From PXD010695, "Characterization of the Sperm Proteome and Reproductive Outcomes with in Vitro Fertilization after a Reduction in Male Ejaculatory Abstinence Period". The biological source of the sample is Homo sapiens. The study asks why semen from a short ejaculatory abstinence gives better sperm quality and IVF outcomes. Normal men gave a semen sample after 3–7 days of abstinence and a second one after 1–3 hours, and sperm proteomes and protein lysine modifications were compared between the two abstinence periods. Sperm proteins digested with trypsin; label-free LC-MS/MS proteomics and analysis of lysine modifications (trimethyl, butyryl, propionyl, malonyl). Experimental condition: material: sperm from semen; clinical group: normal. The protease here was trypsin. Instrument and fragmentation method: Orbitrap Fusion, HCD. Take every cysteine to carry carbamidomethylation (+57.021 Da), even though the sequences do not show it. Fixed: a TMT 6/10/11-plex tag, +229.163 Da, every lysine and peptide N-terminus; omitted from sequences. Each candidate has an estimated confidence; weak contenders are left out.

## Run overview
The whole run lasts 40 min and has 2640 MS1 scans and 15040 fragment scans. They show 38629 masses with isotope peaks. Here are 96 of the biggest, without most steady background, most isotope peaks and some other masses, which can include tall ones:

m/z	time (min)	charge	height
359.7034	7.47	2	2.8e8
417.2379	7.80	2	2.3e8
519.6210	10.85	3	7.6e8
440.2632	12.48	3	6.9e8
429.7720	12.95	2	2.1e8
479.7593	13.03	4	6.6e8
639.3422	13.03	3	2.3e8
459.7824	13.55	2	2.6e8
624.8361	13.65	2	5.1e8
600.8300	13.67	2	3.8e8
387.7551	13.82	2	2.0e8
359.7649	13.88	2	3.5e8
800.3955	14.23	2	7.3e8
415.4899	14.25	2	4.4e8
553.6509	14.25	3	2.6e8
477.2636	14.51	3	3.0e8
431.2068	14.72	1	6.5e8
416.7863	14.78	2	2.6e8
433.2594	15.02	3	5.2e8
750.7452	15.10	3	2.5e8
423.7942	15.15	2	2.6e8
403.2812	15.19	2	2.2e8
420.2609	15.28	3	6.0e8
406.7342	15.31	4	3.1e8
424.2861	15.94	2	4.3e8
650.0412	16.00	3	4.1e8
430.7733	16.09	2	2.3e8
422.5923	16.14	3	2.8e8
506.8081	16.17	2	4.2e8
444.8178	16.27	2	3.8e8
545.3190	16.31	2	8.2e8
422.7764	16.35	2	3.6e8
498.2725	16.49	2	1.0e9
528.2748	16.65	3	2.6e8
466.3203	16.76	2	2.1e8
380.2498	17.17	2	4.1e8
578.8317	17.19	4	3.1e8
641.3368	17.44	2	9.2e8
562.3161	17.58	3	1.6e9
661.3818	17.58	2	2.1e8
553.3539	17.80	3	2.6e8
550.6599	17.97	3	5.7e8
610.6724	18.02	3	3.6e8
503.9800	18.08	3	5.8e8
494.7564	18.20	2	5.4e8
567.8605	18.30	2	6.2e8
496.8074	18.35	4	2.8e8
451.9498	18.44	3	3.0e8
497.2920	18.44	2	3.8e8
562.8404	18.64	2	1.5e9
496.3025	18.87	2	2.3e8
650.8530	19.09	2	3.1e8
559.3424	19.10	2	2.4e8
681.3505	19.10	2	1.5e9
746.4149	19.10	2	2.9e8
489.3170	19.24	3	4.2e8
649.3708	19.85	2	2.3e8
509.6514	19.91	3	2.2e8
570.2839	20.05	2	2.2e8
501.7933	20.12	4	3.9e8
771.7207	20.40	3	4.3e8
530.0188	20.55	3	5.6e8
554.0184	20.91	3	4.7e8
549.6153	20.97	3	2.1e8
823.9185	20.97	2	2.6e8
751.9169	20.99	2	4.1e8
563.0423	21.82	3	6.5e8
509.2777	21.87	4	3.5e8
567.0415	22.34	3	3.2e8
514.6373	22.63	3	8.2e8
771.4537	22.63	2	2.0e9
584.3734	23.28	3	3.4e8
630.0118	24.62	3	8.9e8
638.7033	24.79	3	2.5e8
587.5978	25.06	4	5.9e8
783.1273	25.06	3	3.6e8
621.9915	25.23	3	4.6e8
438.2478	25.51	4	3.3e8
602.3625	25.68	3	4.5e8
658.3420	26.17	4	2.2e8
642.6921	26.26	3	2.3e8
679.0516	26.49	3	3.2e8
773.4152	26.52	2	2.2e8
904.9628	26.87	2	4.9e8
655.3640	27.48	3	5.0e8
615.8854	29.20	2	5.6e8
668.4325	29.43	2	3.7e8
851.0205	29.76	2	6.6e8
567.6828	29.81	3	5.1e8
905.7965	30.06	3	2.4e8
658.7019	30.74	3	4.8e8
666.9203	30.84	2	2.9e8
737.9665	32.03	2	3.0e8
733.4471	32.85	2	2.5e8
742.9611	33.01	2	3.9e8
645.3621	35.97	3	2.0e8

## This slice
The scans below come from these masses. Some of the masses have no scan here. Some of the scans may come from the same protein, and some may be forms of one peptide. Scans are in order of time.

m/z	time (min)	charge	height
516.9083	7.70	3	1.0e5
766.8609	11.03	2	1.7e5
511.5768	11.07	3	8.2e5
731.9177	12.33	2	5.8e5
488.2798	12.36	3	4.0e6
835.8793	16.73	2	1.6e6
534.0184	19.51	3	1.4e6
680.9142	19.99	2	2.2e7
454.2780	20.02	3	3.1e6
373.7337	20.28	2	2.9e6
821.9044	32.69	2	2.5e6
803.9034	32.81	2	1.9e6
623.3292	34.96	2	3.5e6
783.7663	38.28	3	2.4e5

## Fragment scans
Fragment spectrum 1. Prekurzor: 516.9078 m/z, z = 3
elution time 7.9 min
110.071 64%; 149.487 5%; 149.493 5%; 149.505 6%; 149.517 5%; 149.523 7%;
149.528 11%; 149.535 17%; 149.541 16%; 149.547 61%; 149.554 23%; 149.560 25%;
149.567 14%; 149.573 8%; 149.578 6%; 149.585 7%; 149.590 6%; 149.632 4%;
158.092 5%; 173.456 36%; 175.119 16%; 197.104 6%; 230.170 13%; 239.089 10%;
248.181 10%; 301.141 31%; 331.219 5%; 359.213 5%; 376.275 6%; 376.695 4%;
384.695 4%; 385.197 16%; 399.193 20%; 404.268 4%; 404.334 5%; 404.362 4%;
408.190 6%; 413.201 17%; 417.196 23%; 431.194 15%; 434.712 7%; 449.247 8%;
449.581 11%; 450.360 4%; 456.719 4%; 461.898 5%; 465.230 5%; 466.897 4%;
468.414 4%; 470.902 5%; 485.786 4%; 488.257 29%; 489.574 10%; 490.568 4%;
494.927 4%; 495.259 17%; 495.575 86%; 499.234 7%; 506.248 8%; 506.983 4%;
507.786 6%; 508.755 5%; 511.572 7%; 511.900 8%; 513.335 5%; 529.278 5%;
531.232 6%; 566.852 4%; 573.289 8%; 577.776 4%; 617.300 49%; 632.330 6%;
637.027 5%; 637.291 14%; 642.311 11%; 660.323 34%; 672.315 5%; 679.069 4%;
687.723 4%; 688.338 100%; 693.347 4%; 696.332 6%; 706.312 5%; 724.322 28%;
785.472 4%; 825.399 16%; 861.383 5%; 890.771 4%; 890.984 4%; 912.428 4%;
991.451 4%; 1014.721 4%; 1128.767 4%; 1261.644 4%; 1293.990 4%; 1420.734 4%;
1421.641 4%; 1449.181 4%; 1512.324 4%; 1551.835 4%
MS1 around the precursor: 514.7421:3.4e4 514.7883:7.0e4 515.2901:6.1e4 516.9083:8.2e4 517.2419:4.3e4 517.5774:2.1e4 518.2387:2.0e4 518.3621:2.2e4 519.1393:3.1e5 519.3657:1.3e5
Suggested sequence: EM[Oxidation]MSHAEGQQR
Conf.: 0.95
Assigned peaks: 175.119 is y1, 488.257 is y4, 617.300 is y5, 688.338 is y6, 825.399 is y7, 413.201 is y7^2+, 912.428 is y8, 456.719 is y8^2+, 359.213 is b1, 506.248 is b2, 637.291 is b3, 724.322 is b4, 861.383 is b5, 431.194 is b5^2+, 531.232 is b7^2+, 158.092 is y1-17, 573.289 is b3-64, 660.323 is b4-64, 706.312 is b4-18, 331.219 is a1, 495.575 is precursor-64^3+, 110.071 is immonium H, 230.170 is tag ion

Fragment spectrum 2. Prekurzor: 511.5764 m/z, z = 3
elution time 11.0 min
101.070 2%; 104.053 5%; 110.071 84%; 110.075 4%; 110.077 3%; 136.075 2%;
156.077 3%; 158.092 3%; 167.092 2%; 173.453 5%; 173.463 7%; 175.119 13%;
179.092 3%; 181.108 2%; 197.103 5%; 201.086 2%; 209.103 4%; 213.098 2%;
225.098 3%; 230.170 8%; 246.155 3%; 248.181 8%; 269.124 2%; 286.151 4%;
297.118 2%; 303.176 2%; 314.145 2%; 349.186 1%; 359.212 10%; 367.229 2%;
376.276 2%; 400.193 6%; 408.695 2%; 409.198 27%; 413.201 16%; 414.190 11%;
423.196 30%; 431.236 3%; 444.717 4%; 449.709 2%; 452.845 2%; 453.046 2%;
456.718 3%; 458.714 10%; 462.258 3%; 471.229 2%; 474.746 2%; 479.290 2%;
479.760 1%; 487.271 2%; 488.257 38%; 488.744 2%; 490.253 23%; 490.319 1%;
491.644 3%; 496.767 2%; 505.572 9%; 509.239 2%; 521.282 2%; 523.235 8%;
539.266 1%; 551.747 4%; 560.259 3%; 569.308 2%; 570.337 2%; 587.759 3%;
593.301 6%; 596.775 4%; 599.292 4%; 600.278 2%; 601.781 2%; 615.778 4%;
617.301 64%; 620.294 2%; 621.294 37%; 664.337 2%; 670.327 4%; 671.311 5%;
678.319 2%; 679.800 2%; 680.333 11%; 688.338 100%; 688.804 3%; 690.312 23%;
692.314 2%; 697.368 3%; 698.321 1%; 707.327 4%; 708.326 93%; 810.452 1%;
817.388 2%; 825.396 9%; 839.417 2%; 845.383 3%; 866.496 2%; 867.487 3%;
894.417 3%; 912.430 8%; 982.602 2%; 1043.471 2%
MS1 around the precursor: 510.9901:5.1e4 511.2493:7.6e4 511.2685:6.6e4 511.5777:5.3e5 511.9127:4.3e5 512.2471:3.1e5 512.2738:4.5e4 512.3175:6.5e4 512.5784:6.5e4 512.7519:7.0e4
Compared with scan 1, this peptide measures about 15.99 Da lighter. Recurring here: scan 1's y1, y4, y5, y6, y7, y7^2+, y8 and y8^2+. Moved by the same mass, divided by the ion's charge: that scan's b2 to 490.253, b3 to 621.294, b4 to 708.326, b5 to 845.383, b5^2+ to 423.196.
Suggested sequence: EMMSHAEGQQR
Conf.: 0.99
Assigned peaks: 175.119 is y1, 303.176 is y2, 431.236 is y3, 488.257 is y4, 617.301 is y5, 688.338 is y6, 825.396 is y7, 413.201 is y7^2+, 912.430 is y8, 456.718 is y8^2+, 1043.471 is y9, 587.759 is y10^2+, 359.212 is b1, 490.253 is b2, 621.294 is b3, 708.326 is b4, 845.383 is b5, 423.196 is b5^2+, 458.714 is b6^2+, 523.235 is b7^2+, 551.747 is b8^2+, 615.778 is b9^2+, 679.800 is b10^2+, 158.092 is y1-17, 286.151 is y2-17, 471.229 is y4-17, 599.292 is y5-18, 600.278 is y5-17, 670.327 is y6-18, 671.311 is y6-17, 894.417 is y8-18, 690.312 is b4-18, 414.190 is b5-18^2+, 449.709 is b6-18^2+, 462.258 is a2, 593.301 is a3, 680.333 is a4, 817.388 is a5, 505.572 is precursor-18^3+, 181.108 is internal HA-28, 197.103 is internal SH-28, 201.086 is internal AE, 209.103 is internal HA, 225.098 is internal SH, 314.145 is internal GQQ, 101.070 is immonium Q, 104.053 is immonium M, 110.071 is immonium H, 230.170 is tag ion

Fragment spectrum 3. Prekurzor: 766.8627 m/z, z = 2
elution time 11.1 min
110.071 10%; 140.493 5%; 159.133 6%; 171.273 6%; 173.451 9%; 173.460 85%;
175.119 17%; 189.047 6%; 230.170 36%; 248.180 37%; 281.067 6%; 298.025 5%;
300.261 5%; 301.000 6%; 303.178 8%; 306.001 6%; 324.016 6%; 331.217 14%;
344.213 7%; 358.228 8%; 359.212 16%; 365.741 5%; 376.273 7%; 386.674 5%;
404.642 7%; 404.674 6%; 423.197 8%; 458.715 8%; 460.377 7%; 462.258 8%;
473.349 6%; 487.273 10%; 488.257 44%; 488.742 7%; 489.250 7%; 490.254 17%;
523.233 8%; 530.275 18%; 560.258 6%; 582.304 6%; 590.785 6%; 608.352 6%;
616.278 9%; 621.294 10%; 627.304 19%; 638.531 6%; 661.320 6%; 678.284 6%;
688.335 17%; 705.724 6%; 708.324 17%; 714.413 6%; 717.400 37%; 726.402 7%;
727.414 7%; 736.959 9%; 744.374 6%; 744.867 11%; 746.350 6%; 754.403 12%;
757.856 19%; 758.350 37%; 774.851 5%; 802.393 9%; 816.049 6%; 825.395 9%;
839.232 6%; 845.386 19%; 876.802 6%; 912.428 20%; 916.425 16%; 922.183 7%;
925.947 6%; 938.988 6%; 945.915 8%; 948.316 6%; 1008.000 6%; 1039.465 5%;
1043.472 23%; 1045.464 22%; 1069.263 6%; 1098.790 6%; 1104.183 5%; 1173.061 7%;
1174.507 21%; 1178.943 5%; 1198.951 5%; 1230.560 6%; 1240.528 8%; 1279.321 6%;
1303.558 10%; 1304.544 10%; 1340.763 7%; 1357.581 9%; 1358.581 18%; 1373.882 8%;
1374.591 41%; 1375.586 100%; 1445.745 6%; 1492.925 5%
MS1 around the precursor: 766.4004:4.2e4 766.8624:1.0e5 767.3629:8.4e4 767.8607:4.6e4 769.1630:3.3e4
The same neutral mass as scan 2, at another charge and at about the same time. Recurring here: that scan's b7^2+, y1, y2, y4, y6, y7, y8 and y9.
Suggested sequence: EMMSHAEGQQR
Conf.: 0.99
Assigned peaks: 175.119 is y1, 303.178 is y2, 488.257 is y4, 688.335 is y6, 825.395 is y7, 912.428 is y8, 1043.472 is y9, 1174.507 is y10, 359.212 is b1, 490.254 is b2, 621.294 is b3, 708.324 is b4, 845.386 is b5, 423.197 is b5^2+, 916.425 is b6, 458.715 is b6^2+, 1045.464 is b7, 523.233 is b7^2+, 331.217 is a1, 462.258 is a2, 757.856 is precursor-18^2+, 758.350 is precursor-17^2+, 110.071 is immonium H, 230.170 is tag ion

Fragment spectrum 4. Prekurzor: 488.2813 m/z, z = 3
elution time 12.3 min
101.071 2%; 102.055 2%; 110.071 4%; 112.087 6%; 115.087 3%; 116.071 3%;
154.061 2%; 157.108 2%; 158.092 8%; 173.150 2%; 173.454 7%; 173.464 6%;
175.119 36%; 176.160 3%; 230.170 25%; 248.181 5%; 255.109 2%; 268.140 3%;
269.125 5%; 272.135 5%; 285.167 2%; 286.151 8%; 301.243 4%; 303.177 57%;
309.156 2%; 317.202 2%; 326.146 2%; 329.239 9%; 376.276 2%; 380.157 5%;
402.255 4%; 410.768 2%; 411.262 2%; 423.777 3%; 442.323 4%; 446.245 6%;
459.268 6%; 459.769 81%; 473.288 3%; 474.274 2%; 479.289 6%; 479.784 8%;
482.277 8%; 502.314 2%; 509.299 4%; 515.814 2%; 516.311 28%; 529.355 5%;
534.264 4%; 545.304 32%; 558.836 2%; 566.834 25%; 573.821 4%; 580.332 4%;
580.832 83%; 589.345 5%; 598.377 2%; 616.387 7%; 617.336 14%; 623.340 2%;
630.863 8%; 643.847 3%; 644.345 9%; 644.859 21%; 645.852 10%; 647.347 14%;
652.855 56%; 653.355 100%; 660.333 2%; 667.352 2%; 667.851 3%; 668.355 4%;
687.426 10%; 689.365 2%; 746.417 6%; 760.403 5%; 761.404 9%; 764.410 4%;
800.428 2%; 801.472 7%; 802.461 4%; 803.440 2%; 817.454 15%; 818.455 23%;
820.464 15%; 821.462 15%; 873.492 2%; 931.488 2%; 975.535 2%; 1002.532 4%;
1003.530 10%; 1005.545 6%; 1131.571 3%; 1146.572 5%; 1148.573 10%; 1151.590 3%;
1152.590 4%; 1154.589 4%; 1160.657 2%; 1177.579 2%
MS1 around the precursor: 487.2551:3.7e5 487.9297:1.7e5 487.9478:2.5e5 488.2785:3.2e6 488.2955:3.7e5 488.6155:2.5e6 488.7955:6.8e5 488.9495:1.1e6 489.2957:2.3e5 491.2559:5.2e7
Suggested sequence: SEKDLEQR
Conf.: 0.99
Assigned peaks: 175.119 is y1, 303.177 is y2, 545.304 is y4, 660.333 is y5, 509.299 is y6^2+, 573.821 is y7^2+, 317.202 is b1, 446.245 is b2, 402.255 is b3^2+, 459.769 is b4^2+, 516.311 is b5^2+, 1160.657 is b6, 580.832 is b6^2+, 644.859 is b7^2+, 157.108 is y1-18, 158.092 is y1-17, 285.167 is y2-18, 286.151 is y2-17, 482.277 is precursor-18^3+, 101.071 is immonium Q, 102.055 is immonium E, 112.087 is immonium R-17, 230.170 is tag ion

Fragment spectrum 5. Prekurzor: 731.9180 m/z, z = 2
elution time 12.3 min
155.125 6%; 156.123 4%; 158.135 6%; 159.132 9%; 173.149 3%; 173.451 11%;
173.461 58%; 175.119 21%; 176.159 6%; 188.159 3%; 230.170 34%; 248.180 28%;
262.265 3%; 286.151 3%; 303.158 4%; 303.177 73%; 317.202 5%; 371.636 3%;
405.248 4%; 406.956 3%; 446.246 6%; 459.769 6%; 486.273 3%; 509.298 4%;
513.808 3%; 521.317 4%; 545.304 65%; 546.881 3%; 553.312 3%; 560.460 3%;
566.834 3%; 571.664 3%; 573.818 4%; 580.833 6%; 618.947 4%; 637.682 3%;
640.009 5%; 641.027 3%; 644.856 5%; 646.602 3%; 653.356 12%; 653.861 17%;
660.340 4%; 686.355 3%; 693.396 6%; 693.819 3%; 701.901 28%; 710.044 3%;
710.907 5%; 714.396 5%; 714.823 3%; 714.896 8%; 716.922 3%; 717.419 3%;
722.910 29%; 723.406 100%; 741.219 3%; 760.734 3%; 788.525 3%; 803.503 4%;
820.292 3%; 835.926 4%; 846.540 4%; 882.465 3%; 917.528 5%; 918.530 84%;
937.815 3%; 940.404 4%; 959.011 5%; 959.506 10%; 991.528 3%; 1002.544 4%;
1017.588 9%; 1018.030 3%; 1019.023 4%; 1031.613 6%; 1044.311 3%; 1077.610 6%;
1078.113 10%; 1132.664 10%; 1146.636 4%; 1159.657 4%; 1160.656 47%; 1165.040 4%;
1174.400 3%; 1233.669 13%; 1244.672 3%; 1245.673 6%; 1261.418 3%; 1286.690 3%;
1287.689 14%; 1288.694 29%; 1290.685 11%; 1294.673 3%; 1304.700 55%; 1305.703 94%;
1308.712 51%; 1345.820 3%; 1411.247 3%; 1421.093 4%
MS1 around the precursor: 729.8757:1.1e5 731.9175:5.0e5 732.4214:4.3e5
Same neutral mass as scan 4, in a different charge state and at about the same time. Recurring here: scan 4's b6, b6^2+, b7^2+, y1, y2, y4, y6^2+ and y7^2+.
Suggested sequence: SEKDLEQR
Conf.: 0.99
Assigned peaks: 175.119 is y1, 303.177 is y2, 545.304 is y4, 1017.588 is y6, 509.298 is y6^2+, 1146.636 is y7, 573.818 is y7^2+, 317.202 is b1, 446.246 is b2, 803.503 is b3, 918.530 is b4, 459.769 is b4^2+, 1031.613 is b5, 1160.656 is b6, 580.833 is b6^2+, 644.856 is b7^2+, 286.151 is y2-17, 1132.664 is a6, 722.910 is precursor-18^2+, 723.406 is precursor-17^2+, 230.170 is tag ion

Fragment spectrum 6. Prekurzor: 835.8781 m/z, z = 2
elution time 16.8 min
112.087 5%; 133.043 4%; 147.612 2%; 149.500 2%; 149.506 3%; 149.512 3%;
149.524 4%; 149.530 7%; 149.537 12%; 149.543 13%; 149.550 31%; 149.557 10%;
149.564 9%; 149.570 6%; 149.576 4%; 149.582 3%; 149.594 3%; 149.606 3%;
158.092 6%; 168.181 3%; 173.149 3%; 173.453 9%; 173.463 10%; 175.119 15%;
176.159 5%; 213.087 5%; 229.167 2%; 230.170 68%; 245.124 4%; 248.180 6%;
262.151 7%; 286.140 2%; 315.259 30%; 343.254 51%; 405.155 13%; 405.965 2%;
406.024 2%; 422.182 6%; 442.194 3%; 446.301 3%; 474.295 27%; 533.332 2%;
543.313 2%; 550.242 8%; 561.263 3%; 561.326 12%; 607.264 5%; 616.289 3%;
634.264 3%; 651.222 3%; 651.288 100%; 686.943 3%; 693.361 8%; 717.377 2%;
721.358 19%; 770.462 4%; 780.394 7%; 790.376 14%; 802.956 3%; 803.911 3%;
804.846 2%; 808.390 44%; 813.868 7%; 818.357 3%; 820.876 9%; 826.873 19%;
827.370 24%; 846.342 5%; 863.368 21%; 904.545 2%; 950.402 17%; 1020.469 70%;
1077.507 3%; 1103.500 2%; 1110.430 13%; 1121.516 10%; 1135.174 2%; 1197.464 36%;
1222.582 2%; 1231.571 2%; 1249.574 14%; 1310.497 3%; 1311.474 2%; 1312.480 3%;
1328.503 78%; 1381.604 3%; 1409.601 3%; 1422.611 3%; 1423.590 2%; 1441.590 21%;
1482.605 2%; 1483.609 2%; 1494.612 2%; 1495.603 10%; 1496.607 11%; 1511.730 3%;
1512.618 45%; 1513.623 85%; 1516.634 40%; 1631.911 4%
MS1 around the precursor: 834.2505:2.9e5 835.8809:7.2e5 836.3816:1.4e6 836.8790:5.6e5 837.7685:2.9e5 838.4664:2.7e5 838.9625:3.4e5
Suggested sequence: IMSCSPDTQCSR
Conf.: 0.99
Assigned peaks: 175.119 is y1, 262.151 is y2, 422.182 is y3, 550.242 is y4, 651.288 is y5, 863.368 is y7, 950.402 is y8, 1110.430 is y9, 1197.464 is y10, 1328.503 is y11, 343.254 is b1, 474.295 is b2, 561.326 is b3, 721.358 is b4, 808.390 is b5, 1020.469 is b7, 1121.516 is b8, 1249.574 is b9, 1409.601 is b10, 158.092 is y1-17, 245.124 is y2-17, 405.155 is y3-17, 634.264 is y5-17, 846.342 is y7-17, 1310.497 is y11-18, 1311.474 is y11-17, 543.313 is b3-18, 790.376 is b5-18, 1103.500 is b8-18, 1231.571 is b9-18, 315.259 is a1, 446.301 is a2, 533.332 is a3, 693.361 is a4, 780.394 is a5, 1381.604 is a10, 826.873 is precursor-18^2+, 827.370 is precursor-17^2+, 213.087 is internal PD, 442.194 is internal PDTQ, 112.087 is immonium R-17, 133.043 is immonium C(cam), 230.170 is tag ion, 1312.480 is y11-17 M+1

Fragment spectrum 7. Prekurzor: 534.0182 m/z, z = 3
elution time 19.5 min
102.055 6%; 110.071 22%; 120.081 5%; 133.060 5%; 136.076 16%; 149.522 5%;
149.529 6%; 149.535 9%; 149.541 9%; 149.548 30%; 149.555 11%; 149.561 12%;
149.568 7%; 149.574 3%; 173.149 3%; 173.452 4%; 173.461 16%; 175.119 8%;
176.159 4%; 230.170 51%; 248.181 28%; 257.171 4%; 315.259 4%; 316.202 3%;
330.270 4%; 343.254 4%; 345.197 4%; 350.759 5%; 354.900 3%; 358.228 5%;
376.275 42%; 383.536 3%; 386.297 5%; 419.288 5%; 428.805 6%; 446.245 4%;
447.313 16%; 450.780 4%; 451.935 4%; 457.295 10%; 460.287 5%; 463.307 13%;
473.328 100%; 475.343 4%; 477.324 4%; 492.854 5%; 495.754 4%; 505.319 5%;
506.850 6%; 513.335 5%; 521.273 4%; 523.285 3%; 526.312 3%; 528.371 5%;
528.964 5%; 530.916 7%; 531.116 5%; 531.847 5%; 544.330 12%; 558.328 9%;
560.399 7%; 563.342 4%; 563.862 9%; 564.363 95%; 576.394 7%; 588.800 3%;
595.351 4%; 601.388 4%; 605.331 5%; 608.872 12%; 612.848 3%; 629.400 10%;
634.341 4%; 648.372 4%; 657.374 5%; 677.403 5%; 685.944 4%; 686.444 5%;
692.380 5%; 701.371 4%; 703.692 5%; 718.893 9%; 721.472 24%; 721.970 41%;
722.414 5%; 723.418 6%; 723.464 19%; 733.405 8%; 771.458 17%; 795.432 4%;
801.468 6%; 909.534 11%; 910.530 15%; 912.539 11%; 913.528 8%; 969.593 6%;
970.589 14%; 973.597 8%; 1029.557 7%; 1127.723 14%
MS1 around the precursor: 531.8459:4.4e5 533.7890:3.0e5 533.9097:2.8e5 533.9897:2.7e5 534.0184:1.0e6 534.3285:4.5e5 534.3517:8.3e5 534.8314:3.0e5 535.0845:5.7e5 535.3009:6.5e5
Suggested sequence: LKVGGVDPK
Conf.: 0.99
Assigned peaks: 376.275 is y1, 473.328 is y2, 801.468 is y6, 629.400 is y8^2+, 343.254 is b1, 350.759 is b2^2+, 428.805 is b4^2+, 506.850 is b6^2+, 1127.723 is b7, 564.363 is b7^2+, 315.259 is a1, 230.170 is tag ion

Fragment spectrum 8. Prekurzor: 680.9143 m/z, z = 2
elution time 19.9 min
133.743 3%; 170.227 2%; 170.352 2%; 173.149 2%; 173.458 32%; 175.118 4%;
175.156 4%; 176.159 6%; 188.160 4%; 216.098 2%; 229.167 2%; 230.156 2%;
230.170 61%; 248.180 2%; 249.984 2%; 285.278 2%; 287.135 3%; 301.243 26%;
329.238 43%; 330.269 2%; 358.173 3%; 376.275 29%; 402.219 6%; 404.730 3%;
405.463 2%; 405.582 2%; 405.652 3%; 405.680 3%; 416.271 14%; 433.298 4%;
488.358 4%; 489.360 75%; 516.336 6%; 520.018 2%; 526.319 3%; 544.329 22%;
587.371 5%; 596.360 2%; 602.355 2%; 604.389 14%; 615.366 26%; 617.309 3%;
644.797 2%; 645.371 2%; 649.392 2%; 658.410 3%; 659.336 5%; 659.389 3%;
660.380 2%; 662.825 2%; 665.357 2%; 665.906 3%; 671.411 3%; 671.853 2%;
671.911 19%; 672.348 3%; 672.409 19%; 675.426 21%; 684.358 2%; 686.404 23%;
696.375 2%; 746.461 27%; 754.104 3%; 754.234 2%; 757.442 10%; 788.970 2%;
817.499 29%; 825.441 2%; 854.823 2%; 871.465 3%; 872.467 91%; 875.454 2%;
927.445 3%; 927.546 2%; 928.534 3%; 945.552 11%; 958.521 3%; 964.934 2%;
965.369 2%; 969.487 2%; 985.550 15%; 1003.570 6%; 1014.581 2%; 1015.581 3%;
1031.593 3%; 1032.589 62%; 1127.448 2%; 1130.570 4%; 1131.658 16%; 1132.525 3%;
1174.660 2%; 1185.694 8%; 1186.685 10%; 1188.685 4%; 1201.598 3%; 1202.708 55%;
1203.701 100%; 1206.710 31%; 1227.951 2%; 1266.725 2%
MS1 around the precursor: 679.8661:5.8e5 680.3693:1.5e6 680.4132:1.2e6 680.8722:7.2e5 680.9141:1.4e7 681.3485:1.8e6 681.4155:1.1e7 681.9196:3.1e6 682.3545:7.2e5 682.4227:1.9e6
Suggested sequence: VSQAAADLK
Conf.: 0.99
Assigned peaks: 376.275 is y1, 489.360 is y2, 604.389 is y3, 675.426 is y4, 746.461 is y5, 817.499 is y6, 945.552 is y7, 1032.589 is y8, 329.238 is b1, 416.271 is b2, 544.329 is b3, 615.366 is b4, 686.404 is b5, 757.442 is b6, 872.467 is b7, 985.550 is b8, 927.546 is y7-18, 928.534 is y7-17, 1014.581 is y8-18, 526.319 is b3-18, 301.243 is a1, 516.336 is a3, 587.371 is a4, 658.410 is a5, 671.911 is precursor-18^2+, 216.098 is internal SQ, 287.135 is internal SQA, 358.173 is internal SQAA, 230.170 is tag ion, 672.409 is precursor-18^2+ M+1

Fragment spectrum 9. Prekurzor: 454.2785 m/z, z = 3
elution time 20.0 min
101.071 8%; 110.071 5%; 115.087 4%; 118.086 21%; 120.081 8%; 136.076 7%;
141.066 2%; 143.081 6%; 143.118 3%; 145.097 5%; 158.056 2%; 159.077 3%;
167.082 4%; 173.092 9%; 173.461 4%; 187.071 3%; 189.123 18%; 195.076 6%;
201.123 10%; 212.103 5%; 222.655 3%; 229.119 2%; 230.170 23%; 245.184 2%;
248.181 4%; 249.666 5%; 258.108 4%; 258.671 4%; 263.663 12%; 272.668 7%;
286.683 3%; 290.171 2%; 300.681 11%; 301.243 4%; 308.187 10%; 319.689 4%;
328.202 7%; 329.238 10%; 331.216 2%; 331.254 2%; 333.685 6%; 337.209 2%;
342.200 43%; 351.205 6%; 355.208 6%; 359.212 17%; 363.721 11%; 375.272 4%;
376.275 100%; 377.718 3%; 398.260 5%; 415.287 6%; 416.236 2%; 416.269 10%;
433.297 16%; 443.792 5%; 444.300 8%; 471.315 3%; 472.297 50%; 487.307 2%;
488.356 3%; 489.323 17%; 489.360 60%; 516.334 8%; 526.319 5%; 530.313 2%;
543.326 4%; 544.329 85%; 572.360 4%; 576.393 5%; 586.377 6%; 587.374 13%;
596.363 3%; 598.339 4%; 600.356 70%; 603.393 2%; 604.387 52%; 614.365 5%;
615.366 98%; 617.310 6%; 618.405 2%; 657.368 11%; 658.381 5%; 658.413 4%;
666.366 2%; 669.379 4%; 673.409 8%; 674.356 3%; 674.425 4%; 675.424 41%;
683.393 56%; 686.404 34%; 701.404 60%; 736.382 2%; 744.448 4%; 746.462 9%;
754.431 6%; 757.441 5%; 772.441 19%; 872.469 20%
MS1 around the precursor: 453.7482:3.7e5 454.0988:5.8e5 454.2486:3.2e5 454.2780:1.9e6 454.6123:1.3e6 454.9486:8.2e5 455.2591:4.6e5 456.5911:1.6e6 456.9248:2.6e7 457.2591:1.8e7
The same neutral mass as scan 8, in a different charge state and at about the same time. The peaks in common include scan 8's b5, b6, b7, y1, y2, y3, y4 and y5.
Suggested sequence: VSQAAADLK
Conf.: 0.99
Assigned peaks: 376.275 is y1, 489.360 is y2, 245.184 is y2^2+, 604.387 is y3, 675.424 is y4, 746.462 is y5, 329.238 is b1, 416.269 is b2, 544.329 is b3, 615.366 is b4, 686.404 is b5, 757.441 is b6, 872.469 is b7, 586.377 is y3-18, 398.260 is b2-18, 526.319 is b3-18, 598.339 is b4-17, 669.379 is b5-17, 301.243 is a1, 516.334 is a3, 587.374 is a4, 658.413 is a5, 115.087 is internal AA-28, 143.081 is internal AA, 159.077 is internal AD-28, 187.071 is internal AD, 201.123 is internal DL-28, 229.119 is internal DL, 258.108 is internal AAD, 101.071 is immonium Q, 230.170 is tag ion

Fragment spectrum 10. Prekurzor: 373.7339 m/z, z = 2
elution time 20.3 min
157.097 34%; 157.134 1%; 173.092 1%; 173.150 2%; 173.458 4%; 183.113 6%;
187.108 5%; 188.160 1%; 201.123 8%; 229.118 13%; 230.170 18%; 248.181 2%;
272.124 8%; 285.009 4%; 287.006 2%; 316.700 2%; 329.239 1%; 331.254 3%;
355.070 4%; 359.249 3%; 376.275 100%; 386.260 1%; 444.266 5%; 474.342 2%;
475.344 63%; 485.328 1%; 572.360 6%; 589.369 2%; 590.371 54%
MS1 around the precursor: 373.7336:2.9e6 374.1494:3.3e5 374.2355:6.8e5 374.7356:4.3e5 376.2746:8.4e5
Suggested sequence: no peptide assigned

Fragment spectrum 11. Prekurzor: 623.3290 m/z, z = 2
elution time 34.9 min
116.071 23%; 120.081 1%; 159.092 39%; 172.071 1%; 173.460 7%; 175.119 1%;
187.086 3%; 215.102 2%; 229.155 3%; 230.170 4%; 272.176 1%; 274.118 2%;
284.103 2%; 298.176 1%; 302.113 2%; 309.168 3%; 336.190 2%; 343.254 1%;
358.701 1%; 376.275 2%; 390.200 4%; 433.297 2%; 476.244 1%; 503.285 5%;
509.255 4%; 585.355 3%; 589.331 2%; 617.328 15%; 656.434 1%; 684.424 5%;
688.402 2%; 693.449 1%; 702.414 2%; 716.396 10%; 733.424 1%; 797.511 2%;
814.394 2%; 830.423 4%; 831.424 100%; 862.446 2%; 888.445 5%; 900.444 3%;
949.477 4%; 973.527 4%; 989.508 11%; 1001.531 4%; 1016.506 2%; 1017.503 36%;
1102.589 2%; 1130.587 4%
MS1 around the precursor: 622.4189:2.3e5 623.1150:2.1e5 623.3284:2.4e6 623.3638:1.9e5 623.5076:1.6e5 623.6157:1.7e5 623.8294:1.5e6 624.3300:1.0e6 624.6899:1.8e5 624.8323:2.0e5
Suggested sequence: CLNVDWIP
Conf.: 0.99
Assigned peaks: 116.071 is y1, 229.155 is y2, 390.200 is b1, 503.285 is b2, 617.328 is b3, 716.396 is b4, 831.424 is b5, 1017.503 is b6, 1130.587 is b7, 814.394 is b5-17, 589.331 is a3, 688.402 is a4, 989.508 is a6, 1102.589 is a7, 215.102 is internal VD, 274.118 is internal DW-28, 302.113 is internal DW, 159.092 is immonium W, 230.170 is tag ion

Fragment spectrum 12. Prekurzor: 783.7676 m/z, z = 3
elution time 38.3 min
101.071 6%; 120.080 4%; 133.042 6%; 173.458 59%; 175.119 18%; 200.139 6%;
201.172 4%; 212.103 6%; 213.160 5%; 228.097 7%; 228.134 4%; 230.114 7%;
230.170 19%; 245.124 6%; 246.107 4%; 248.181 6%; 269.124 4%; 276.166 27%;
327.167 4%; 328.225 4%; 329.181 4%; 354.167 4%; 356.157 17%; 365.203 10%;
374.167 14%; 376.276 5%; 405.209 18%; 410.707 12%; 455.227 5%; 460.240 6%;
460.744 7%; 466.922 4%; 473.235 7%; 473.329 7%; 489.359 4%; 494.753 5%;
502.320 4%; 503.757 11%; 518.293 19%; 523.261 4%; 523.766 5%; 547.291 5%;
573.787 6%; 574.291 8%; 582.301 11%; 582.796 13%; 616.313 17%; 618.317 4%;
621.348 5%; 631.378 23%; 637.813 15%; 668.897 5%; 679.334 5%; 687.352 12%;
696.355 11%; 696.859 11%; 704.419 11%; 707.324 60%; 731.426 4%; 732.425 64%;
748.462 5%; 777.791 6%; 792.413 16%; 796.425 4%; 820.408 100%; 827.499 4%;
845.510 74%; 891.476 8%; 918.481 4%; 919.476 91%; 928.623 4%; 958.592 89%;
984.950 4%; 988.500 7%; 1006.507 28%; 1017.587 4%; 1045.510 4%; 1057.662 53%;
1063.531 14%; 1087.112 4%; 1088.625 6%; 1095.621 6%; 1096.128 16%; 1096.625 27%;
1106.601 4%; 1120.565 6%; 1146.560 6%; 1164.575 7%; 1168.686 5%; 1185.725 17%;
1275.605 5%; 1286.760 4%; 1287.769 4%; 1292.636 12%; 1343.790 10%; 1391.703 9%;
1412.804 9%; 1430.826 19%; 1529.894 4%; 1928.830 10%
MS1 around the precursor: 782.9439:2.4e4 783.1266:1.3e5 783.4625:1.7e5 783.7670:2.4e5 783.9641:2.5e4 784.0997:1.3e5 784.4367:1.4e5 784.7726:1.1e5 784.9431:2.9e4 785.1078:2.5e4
Suggested sequence: TESCLVSGTQVLLTLLETR
Conf.: 0.99
Assigned peaks: 175.119 is y1, 276.166 is y2, 405.209 is y3, 518.293 is y4, 631.378 is y5, 732.425 is y6, 845.510 is y7, 958.592 is y8, 1057.662 is y9, 1185.725 is y10, 1286.760 is y11, 1343.790 is y12, 1430.826 is y13, 1529.894 is y14, 547.291 is b3, 707.324 is b4, 820.408 is b5, 919.476 is b6, 1006.507 is b7, 1063.531 is b8, 1164.575 is b9, 1292.636 is b10, 1391.703 is b11, 827.499 is y7-18, 1168.686 is y10-17, 1412.804 is y13-18, 988.500 is b7-18, 1045.510 is b8-18, 1146.560 is b9-18, 1275.605 is b10-17, 792.413 is a5, 891.476 is a6, 200.139 is internal QV-28, 212.103 is internal TQ-18, 213.160 is internal LV, 228.097 is internal SGT-18, 228.134 is internal QV, 230.114 is internal TQ, 246.107 is internal SGT, 328.225 is internal LLT, 329.181 is internal TQV, 374.167 is internal SGTQ, 101.071 is immonium Q, 133.042 is immonium C(cam), 230.170 is tag ion, 1287.769 is y11 M+1

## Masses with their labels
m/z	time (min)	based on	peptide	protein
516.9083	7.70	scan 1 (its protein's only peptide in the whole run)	EM[Oxidation]MSHAEGQQR	OSBPL11 (rests on one peptide)
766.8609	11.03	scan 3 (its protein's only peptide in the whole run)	EMMSHAEGQQR	OSBPL11 (rests on one peptide)
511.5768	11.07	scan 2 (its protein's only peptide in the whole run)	EMMSHAEGQQR	OSBPL11 (rests on one peptide)
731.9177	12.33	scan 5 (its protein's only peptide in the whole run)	SEKDLEQR	ATP6V1D (rests on one peptide)
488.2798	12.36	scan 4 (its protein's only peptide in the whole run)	SEKDLEQR	ATP6V1D (rests on one peptide)
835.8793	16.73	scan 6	IMSCSPDTQCSR	UBE2O
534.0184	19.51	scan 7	LKVGGVDPK	CNOT1
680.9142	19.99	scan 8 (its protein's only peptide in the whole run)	VSQAAADLK	GNG5B (or a close relative) (rests on one peptide)
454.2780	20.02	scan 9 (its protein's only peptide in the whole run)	VSQAAADLK	GNG5B (or a close relative) (rests on one peptide)
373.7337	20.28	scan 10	no label	-
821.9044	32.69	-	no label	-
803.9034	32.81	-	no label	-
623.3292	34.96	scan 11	CLNVDWIP	PREP
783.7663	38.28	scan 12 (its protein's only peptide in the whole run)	TESCLVSGTQVLLTLLETR	PPP6R2 (rests on one peptide)